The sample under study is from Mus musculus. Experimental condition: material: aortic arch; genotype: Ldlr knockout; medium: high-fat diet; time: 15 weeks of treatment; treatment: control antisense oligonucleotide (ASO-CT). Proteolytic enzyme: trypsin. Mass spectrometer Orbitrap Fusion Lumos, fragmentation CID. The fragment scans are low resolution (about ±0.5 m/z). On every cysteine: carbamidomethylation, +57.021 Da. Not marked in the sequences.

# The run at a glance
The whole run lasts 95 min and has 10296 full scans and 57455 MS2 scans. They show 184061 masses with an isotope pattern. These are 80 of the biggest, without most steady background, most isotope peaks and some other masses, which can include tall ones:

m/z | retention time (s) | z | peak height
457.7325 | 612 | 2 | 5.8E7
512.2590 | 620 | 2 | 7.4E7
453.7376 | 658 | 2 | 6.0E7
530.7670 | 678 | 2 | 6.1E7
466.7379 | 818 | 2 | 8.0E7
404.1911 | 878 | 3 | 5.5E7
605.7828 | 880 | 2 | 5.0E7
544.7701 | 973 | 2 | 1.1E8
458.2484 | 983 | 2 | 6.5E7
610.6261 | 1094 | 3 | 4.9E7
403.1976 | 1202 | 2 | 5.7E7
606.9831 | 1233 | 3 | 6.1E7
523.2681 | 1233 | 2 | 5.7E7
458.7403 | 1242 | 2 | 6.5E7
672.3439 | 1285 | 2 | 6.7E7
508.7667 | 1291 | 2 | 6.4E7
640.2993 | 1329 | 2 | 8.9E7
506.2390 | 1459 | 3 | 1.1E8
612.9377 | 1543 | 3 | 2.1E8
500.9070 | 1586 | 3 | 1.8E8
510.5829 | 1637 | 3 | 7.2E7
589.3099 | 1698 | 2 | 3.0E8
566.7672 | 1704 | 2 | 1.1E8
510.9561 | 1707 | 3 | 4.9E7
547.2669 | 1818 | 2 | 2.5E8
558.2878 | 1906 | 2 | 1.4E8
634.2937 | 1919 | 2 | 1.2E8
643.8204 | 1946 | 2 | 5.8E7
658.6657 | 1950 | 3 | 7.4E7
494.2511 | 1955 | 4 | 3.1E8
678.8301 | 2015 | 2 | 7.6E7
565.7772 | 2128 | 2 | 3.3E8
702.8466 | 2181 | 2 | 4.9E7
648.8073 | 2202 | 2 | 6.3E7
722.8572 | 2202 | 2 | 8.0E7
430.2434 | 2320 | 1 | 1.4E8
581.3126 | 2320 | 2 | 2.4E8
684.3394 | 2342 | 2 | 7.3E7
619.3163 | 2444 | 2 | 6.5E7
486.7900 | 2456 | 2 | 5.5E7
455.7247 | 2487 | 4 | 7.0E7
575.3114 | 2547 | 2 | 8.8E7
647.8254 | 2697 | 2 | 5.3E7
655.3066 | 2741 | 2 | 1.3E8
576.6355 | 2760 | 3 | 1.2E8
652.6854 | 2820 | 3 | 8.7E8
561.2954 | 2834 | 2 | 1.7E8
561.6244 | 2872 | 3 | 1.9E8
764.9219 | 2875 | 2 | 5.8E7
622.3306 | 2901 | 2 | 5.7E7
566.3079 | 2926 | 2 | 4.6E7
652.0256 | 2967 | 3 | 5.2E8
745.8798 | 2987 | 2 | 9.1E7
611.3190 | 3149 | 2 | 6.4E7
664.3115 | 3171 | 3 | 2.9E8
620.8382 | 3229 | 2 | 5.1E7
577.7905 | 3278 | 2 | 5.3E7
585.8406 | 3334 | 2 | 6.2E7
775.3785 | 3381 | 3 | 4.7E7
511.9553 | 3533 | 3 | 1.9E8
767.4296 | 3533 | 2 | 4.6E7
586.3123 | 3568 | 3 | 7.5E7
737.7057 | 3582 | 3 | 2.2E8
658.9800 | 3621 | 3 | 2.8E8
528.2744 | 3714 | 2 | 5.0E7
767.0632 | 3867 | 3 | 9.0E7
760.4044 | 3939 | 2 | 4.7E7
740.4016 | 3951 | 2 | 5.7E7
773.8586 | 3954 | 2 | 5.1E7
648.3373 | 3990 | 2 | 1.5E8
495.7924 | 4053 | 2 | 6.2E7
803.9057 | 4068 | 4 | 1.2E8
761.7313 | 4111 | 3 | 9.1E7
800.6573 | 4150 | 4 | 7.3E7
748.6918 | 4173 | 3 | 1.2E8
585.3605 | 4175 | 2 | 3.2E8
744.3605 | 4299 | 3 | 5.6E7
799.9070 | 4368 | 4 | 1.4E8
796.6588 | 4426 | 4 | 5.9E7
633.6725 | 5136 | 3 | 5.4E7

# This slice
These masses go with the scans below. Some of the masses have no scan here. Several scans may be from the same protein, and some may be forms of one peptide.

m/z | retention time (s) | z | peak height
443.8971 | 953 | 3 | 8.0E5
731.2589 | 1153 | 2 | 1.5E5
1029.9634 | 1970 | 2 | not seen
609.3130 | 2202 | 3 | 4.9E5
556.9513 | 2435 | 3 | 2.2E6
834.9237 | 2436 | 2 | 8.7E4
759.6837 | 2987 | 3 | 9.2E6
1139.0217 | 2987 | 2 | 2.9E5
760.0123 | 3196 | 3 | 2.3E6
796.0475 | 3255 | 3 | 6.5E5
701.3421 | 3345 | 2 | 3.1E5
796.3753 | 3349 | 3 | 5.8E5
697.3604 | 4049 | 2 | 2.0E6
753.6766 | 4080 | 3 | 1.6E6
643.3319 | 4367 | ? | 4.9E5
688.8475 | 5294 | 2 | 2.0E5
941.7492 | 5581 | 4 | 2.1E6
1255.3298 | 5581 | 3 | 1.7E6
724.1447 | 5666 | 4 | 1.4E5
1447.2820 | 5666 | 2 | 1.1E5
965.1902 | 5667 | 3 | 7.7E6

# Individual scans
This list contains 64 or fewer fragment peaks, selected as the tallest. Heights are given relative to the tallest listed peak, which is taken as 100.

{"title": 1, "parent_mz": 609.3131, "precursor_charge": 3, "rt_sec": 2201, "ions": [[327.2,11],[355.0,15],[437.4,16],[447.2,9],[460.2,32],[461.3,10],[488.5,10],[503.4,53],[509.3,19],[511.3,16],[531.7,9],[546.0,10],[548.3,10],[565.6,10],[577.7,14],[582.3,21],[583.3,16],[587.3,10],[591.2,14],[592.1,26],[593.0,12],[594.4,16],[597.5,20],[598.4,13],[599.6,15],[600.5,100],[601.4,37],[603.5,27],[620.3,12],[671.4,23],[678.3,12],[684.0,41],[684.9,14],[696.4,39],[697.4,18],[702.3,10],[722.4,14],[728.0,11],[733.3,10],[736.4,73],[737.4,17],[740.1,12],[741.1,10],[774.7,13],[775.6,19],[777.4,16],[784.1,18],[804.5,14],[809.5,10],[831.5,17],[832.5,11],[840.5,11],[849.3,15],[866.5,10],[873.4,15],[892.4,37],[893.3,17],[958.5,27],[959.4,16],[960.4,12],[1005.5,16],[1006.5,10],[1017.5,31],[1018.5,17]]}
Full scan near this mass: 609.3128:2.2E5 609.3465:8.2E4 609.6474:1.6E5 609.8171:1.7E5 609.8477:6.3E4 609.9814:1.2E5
Top candidate: unidentified

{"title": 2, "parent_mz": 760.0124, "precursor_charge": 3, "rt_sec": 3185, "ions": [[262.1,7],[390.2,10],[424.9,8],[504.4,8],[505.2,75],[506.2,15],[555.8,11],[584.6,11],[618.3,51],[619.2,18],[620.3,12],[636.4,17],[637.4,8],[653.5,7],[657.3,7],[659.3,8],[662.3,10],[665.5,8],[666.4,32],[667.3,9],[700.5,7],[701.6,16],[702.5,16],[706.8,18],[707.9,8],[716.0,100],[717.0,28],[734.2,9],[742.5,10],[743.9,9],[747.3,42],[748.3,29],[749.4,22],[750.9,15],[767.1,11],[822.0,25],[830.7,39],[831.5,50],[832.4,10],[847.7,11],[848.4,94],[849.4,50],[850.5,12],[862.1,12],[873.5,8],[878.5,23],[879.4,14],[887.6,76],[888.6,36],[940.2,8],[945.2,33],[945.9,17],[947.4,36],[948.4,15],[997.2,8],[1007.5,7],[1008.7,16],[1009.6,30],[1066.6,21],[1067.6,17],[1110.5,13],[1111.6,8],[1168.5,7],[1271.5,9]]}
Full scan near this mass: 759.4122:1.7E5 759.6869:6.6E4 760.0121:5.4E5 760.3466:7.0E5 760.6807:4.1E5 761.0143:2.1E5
Top candidate: unknown

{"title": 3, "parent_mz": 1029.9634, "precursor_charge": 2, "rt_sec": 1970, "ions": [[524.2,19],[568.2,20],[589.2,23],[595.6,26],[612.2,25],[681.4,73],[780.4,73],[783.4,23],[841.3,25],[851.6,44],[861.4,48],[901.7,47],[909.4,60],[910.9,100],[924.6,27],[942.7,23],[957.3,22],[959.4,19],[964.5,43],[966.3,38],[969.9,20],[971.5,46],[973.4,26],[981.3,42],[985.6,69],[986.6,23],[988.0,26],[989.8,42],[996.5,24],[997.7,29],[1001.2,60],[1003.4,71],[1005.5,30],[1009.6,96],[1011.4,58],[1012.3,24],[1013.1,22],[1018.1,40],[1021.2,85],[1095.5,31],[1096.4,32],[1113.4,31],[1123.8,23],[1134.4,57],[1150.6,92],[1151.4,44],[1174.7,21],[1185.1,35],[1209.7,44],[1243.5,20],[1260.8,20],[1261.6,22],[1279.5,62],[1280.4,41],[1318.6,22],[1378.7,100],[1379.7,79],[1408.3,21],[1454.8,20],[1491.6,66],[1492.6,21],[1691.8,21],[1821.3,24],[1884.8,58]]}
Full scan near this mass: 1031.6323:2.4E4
Top candidate: THEAEIVEGENHTYCIR(+0.98)
Confidence: 80%
Alternatives: THEAEIVEGEN(+0.98)HTYCIR (confidence 10%)
Source protein: Filamin-A (Flna, Q8BTM8)
Matched peaks, taking the likeliest candidate: 612.2 y4, 964.5 y7, 1150.6 y9, 1279.5 y10, 1378.7 y11, 1491.6 y12, 1691.8 y14, 910.9 y15++, 568.2 b5, 681.4 b6, 780.4 b7, 909.4 b8, 1095.5 b10, 1209.7 b11, 942.7 b16++, 1261.6 y10-H2O, 1318.6 a12, 1021.2 prec-H2O++, 1151.4 y9 13C, 1280.4 y10 13C, 1379.7 y11 13C, 1492.6 y12 13C

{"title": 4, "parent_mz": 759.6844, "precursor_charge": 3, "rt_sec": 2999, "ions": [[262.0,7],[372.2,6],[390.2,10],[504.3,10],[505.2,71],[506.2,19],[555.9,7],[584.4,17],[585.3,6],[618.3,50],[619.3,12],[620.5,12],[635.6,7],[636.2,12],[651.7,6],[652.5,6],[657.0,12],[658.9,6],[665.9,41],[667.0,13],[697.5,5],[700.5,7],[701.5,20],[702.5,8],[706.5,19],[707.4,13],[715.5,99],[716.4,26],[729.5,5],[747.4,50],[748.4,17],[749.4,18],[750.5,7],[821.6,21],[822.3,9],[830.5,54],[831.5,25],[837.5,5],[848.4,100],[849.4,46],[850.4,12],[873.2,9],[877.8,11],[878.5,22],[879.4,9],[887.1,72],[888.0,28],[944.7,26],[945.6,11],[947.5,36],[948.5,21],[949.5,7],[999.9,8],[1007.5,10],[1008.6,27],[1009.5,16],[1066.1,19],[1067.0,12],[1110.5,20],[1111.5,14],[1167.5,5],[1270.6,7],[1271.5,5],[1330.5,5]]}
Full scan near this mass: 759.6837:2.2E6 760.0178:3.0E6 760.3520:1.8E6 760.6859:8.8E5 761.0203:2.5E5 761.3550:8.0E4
Top candidate: VHSPSGALEECYVTEIDQDK
Confidence: 99%
Alternatives: nothing close
Source protein: Filamin-A (Flna, Q8BTM8)
Matched peaks: 262.0 y2, 390.2 y3, 505.2 y4, 618.3 y5, 747.4 y6, 848.4 y7, 947.5 y8, 1110.5 y9, 555.9 y9++, 1270.6 y10, 700.5 y11++, 749.4 b8, 878.5 b9, 1007.5 b10, 504.3 b10++, 1167.5 b11, 584.4 b11++, 1330.5 b12, 665.9 b12++, 715.5 b13++, 830.5 b15++, 887.1 b16++, 944.7 b17++, 1008.6 b18++, 1066.1 b19++, 372.2 y3-H2O, 729.5 y6-H2O, 657.0 b12-H2O++, 706.5 b13-H2O++, 877.8 b16-H2O++, 636.2 b7 or y10++, 821.6 y13++ or b15-H2O++, 506.2 y4 13C, 619.3 y5 13C, 748.4 y6 13C, 750.5 b8 13C, 849.4 y7 13C, 879.4 b9 13C, 948.5 y8 13C, 1111.5 y9 13C, 1271.5 y10 13C

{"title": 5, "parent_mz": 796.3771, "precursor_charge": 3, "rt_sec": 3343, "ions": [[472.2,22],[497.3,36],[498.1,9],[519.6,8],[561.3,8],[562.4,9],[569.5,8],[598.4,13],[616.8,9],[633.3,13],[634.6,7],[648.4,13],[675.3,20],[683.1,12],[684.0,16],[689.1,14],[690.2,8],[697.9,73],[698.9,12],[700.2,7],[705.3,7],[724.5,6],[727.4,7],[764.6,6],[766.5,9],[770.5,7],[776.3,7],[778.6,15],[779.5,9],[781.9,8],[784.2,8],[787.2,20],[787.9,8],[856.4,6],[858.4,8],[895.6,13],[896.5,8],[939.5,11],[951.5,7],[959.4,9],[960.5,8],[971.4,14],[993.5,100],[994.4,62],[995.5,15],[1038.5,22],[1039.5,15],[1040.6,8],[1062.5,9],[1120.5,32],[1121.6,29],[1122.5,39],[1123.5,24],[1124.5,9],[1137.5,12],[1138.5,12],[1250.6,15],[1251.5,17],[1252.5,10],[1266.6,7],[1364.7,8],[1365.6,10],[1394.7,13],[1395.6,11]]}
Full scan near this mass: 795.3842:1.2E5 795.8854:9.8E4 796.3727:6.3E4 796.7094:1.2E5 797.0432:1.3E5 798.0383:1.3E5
Top candidate: none found

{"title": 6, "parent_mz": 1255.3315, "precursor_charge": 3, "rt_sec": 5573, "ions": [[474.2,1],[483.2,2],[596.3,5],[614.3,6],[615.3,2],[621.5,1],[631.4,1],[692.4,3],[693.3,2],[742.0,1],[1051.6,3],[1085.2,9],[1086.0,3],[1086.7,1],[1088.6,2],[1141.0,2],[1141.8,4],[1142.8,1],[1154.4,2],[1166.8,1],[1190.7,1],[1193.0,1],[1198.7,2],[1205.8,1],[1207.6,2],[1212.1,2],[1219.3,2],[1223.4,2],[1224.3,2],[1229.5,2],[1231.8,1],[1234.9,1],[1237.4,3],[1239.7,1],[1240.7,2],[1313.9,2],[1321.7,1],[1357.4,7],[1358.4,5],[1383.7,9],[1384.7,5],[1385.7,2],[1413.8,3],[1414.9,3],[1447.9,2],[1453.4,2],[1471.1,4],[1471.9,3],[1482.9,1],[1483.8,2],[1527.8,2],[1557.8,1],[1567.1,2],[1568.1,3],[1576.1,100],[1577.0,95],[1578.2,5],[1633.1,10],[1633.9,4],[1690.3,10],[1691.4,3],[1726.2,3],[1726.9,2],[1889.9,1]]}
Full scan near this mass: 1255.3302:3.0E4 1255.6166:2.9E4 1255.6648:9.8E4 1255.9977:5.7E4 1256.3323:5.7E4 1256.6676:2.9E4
Top candidate: unassigned

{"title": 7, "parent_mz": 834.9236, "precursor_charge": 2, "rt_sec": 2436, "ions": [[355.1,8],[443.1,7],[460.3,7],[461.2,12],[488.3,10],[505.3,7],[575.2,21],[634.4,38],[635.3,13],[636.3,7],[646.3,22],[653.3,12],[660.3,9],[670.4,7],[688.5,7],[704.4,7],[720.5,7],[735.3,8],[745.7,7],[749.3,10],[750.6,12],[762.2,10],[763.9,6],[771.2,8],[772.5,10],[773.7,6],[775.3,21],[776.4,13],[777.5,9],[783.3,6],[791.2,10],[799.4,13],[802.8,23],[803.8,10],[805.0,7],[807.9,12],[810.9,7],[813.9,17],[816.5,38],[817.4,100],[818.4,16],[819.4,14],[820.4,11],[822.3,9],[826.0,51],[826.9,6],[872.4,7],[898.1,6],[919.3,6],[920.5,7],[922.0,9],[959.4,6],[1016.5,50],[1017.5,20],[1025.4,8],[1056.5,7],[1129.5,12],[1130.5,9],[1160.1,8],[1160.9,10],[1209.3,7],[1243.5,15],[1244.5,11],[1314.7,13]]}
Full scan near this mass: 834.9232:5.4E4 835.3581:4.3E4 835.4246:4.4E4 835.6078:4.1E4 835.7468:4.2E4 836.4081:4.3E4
Top candidate: APSVANIGSHCDLSLK
Confidence: 99%
Alternatives: nothing close
Source protein: Filamin-A (Flna, Q8BTM8)
Matched peaks: 460.3 y4, 575.2 y5, 735.3 y6, 872.4 y7, 959.4 y8, 1016.5 y9, 1129.5 y10, 1243.5 y11, 1314.7 y12, 799.4 y15++, 355.1 b4, 653.3 b7, 1209.3 b12, 826.0 prec-H2O++, 1017.5 y9 13C, 1130.5 y10 13C, 1244.5 y11 13C

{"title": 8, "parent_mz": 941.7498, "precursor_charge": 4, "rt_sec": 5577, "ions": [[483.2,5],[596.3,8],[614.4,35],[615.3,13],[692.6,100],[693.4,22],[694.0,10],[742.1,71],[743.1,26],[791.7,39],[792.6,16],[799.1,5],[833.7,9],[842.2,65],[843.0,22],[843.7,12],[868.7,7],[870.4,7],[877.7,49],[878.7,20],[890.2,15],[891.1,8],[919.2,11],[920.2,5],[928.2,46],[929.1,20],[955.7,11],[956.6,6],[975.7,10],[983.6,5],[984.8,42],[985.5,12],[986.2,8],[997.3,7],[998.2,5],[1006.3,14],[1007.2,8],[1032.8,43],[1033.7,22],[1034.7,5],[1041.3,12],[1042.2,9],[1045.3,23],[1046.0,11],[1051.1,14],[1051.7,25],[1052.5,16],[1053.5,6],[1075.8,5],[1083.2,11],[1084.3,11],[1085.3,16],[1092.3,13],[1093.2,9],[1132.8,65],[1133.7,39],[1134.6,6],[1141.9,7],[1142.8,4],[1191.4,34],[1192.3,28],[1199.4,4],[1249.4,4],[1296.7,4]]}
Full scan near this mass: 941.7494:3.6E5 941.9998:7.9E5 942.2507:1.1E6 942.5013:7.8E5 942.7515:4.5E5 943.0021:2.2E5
Top candidate: no reliable match

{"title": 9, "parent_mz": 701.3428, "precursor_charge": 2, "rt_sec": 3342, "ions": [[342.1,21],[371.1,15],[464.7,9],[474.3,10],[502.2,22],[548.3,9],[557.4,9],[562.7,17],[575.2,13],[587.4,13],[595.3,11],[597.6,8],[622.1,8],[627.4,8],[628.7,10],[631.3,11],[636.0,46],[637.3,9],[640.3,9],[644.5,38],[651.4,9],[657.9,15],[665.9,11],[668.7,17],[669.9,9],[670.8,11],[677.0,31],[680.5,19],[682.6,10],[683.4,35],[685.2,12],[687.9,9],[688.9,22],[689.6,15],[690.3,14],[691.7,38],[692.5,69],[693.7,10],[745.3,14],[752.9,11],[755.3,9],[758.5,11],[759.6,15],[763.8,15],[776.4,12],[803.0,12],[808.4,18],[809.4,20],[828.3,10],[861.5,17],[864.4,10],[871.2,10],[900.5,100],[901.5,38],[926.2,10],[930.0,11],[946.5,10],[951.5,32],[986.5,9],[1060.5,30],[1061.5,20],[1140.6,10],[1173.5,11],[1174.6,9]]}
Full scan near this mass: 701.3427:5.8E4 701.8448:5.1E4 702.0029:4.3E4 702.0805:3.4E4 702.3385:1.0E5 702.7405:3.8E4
Top candidate: MPLCPIDEAIDK
Confidence: 99%
Alternatives: nothing close
Source protein: Resistin (Retn, Q99P87)
Matched peaks: 575.2 y5, 690.3 y6, 900.5 y8, 1060.5 y9, 1173.5 y10, 587.4 y10++, 636.0 y11++, 342.1 b3, 502.2 b4, 1140.6 b10, 809.4 b7-H2O, 474.3 a4, 692.5 prec-H2O++, 901.5 y8 13C, 1061.5 y9 13C, 1174.6 y10 13C

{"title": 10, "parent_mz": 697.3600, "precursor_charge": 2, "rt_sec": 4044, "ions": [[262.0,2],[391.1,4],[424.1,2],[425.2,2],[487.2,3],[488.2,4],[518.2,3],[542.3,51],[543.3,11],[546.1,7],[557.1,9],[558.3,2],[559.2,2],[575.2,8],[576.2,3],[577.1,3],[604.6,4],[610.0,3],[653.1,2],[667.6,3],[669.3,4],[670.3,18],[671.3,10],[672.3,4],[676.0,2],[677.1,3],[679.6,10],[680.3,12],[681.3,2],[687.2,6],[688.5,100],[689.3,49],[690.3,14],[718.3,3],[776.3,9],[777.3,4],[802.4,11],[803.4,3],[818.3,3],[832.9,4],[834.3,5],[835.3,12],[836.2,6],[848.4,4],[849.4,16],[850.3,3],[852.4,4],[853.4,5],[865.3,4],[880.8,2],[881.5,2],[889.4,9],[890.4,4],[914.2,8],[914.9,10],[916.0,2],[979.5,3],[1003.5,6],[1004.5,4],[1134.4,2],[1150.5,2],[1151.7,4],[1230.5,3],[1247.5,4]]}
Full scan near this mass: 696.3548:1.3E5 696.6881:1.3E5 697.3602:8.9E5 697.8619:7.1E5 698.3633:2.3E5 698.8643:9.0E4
Top candidate: QDFNSLFPNAIK
Confidence: 99%
Alternatives: nothing close
Source protein: Resistin (Retn, Q99P87)
Matched peaks: 542.3 y5, 689.3 y6, 802.4 y7, 889.4 y8, 1003.5 y9, 1150.5 y10, 391.1 b3, 852.4 b7, 1134.4 b10, 1247.5 b11, 487.2 b4-H2O, 488.2 b4-NH3, 575.2 b5-NH3, 687.2 b6-H2O, 834.3 b7-H2O, 835.3 b7-NH3, 1230.5 b11-NH3, 688.5 prec-H2O++, 543.3 y5 13C, 576.2 b5-NH3 13C, 690.3 y6 13C, 803.4 y7 13C, 836.2 b7-NH3 13C, 890.4 y8 13C, 1004.5 y9 13C

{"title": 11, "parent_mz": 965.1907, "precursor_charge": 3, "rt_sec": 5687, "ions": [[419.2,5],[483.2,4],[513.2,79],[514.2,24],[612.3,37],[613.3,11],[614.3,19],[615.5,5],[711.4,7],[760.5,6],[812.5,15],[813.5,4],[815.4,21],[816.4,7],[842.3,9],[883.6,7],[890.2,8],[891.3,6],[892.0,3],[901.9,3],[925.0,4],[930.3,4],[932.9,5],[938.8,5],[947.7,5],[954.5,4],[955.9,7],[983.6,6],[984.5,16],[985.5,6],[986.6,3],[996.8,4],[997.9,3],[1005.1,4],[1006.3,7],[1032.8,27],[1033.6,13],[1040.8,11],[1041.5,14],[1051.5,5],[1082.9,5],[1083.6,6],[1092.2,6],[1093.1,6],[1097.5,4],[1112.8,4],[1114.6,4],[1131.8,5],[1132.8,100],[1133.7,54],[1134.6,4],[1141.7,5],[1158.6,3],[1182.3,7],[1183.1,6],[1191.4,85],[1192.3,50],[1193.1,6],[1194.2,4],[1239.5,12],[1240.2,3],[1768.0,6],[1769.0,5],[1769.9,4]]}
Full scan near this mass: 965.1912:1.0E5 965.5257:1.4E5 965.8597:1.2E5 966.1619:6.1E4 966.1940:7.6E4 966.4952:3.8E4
Top candidate: VGSAADIPINISETDLSLLTATVVPPSGR
Confidence: 90%
Alternatives: nothing close
Source protein: Filamin-A (Flna, Q8BTM8)
Matched peaks: 513.2 y5, 612.3 y6, 812.5 y8, 883.6 y9, 984.5 y10, 1097.5 y11, 614.3 b7, 1051.5 b11, 842.3 b17++, 1041.5 b21++, 1141.7 b23++, 1191.4 b24++, 1239.5 b25++, 483.2 b6-H2O, 890.2 b18-H2O++, 1032.8 b21-H2O++, 1132.8 b23-H2O++, 1182.3 b24-H2O++, 514.2 y5 13C, 613.3 y6 13C, 615.5 b7 13C, 813.5 y8 13C, 985.5 y10 13C

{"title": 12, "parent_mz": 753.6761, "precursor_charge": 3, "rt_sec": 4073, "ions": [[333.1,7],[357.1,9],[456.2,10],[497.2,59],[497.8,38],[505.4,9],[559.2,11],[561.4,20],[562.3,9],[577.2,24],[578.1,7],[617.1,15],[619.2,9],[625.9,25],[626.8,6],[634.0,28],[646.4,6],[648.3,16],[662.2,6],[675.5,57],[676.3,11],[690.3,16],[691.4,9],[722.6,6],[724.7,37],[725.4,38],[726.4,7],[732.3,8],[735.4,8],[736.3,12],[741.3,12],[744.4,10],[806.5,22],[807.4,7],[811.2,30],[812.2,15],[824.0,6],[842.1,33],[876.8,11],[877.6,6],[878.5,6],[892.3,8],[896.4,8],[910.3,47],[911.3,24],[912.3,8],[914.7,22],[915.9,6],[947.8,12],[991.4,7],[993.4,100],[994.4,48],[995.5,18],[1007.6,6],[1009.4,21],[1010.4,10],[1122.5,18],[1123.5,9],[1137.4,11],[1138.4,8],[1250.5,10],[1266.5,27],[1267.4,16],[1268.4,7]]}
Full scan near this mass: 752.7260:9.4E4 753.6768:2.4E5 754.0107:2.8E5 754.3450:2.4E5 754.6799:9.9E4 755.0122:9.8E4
Top candidate: no peptide assigned

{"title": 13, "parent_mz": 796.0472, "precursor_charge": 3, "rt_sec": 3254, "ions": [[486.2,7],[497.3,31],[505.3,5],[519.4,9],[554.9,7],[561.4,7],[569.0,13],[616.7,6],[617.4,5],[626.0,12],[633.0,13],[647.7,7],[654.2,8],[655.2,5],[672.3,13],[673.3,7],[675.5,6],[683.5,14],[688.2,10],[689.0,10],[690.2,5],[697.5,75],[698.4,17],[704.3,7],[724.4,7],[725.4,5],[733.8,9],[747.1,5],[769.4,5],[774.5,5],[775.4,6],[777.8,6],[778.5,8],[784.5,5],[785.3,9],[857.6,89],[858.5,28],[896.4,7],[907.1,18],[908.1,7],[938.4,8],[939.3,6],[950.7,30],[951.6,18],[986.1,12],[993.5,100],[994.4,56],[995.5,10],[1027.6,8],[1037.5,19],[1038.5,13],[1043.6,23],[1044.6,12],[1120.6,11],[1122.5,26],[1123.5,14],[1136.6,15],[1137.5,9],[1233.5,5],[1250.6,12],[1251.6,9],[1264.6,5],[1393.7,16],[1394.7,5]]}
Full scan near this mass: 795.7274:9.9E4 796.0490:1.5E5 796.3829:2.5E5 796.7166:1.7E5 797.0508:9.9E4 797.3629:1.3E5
Top candidate: KDGSCGVAYVVQEPGDYEVSVK
Confidence: 99%
Alternatives: nothing close
Source protein: Filamin-A (Flna, Q8BTM8)
Matched peaks: 561.4 y5, 724.4 y6, 896.4 y8, 993.5 y9, 497.3 y9++, 1122.5 y10, 1250.6 y11, 626.0 y11++, 675.5 y12++, 1043.6 y19++, 704.3 b7, 775.4 b8, 938.4 b9, 1037.5 b10, 519.4 b10++, 1136.6 b11, 569.0 b11++, 1264.6 b12, 633.0 b12++, 1393.7 b13, 697.5 b13++, 774.5 b15++, 1027.6 b19++, 1120.6 b21++ or y21-H2O++, 939.3 b9 13C, 994.4 y9 13C, 1038.5 b10 13C, 1123.5 y10 13C, 1137.5 b11 13C, 1251.6 y11 13C, 1394.7 b13 13C

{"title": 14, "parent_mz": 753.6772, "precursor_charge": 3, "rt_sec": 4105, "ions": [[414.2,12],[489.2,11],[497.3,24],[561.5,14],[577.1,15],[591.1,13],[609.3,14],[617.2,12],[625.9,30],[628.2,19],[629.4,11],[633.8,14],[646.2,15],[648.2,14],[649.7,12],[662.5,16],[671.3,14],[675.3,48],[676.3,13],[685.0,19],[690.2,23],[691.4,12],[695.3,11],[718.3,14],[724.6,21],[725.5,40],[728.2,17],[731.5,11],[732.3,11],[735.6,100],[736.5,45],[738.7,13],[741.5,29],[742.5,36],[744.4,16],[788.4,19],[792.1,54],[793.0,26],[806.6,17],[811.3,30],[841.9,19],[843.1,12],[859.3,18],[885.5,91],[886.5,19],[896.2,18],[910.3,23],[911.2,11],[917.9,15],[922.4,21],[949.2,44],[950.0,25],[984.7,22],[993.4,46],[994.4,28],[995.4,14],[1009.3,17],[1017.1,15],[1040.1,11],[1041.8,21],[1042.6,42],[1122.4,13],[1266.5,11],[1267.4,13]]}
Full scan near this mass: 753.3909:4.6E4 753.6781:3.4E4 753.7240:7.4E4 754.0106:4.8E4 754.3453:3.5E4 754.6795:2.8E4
Top candidate: no confident match

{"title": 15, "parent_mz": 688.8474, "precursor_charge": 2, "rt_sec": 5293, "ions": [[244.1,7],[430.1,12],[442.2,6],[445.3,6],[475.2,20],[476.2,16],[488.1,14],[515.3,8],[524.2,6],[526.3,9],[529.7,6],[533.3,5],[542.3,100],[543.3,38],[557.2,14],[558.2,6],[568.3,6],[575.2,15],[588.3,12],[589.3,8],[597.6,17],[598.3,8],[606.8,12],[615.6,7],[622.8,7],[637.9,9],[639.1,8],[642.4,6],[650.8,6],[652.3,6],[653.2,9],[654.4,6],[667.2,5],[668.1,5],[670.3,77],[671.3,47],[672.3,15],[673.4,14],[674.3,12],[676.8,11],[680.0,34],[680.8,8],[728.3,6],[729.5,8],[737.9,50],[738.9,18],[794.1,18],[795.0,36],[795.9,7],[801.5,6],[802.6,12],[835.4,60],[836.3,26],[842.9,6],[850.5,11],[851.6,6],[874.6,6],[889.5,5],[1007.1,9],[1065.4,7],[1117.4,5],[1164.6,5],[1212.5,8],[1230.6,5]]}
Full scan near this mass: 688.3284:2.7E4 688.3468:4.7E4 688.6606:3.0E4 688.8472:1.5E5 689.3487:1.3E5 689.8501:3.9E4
Compared with scan 10, this peptide measures about 17.03 Da lighter. Shared peaks include scan 10's y5, y7 and y8. Shifted by that mass: that scan's b7 to 835.4, b10 to 1117.4, b11 to 1230.6.
Top candidate: (-17.03)-QDFNSLFPNAIK
Confidence: 99%
Alternatives: nothing close
Source protein: Resistin (Retn, Q99P87)
Matched peaks: 445.3 y4, 542.3 y5, 802.6 y7, 889.5 y8, 488.1 b4, 575.2 b5, 835.4 b7, 1117.4 b10, 1230.6 b11, 557.2 b5-H2O, 670.3 b6-H2O, 1212.5 b11-H2O, 680.0 prec-H2O++, 543.3 y5 13C, 836.3 b7 13C

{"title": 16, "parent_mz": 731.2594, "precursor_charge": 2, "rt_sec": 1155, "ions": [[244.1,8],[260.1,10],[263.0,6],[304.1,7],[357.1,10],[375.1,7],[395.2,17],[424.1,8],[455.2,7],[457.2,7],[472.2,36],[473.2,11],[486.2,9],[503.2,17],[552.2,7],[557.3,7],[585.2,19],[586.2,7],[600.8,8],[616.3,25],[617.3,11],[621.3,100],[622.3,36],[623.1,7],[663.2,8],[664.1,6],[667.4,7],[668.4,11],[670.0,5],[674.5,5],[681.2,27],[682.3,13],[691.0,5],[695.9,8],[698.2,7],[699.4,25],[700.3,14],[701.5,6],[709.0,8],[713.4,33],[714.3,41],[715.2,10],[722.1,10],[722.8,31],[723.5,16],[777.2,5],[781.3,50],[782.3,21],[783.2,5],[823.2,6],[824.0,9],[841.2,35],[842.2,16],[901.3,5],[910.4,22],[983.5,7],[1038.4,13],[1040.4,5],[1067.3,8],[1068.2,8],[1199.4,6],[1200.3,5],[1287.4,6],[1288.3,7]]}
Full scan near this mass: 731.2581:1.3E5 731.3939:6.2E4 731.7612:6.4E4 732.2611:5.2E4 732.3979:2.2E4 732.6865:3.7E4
Top candidate: M(+15.99)DCQ(+0.98)ECPEGYR
Confidence: 85%
Alternatives: nothing close
Source protein: Filamin-A (Flna, Q8BTM8)
Matched peaks: 395.2 y3, 621.3 y5, 781.3 y6, 910.4 y7, 1199.4 y9, 263.0 b2, 552.2 b4, 681.2 b5, 841.2 b6, 1067.3 b8, 1287.4 b10, 663.2 b5-H2O, 823.2 b6-H2O, 722.1 prec-H2O++, 622.3 y5 13C, 682.3 b5 13C, 782.3 y6 13C, 842.2 b6 13C, 1200.3 y9 13C

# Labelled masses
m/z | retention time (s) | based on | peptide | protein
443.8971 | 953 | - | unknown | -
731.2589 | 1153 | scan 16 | M(+15.99)DCQ(+0.98)ECPEGYR | Flna
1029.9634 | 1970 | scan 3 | THEAEIVEGENHTYCIR(+0.98) (site uncertain) | Flna
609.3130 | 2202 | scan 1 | unknown | -
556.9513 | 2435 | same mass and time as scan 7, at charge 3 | APSVANIGSHCDLSLK | Flna
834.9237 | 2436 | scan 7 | APSVANIGSHCDLSLK | Flna
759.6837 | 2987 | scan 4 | VHSPSGALEECYVTEIDQDK | Flna
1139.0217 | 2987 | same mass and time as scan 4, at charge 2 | VHSPSGALEECYVTEIDQDK | Flna
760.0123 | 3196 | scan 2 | unknown | -
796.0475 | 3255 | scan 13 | KDGSCGVAYVVQEPGDYEVSVK | Flna
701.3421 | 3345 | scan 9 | MPLCPIDEAIDK | Retn
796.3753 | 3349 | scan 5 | unknown | -
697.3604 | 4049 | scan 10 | QDFNSLFPNAIK | Retn
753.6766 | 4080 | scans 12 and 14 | unknown | -
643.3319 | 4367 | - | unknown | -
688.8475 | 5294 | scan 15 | (-17.03)-QDFNSLFPNAIK | Retn
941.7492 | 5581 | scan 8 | unknown | -
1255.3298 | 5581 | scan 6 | unknown | -
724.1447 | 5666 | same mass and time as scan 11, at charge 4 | VGSAADIPINISETDLSLLTATVVPPSGR | Flna
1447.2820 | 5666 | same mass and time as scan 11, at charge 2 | VGSAADIPINISETDLSLLTATVVPPSGR | Flna
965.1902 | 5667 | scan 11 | VGSAADIPINISETDLSLLTATVVPPSGR | Flna

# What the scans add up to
- Scans 3, 4, 7, 11, 13 and 16: 6 peptides of Filamin-A (Flna, Q8BTM8). These scans cover residues 1965-1993, 2150-2165, 2185-2201, 2289-2310, 2368-2387 and 2474-2484 of its 2647 residues.
- Scans 9, 10 and 15: 2 peptides of Resistin (Retn, Q99P87). These scans cover residues 23-34 and 38-49 of its 114 residues.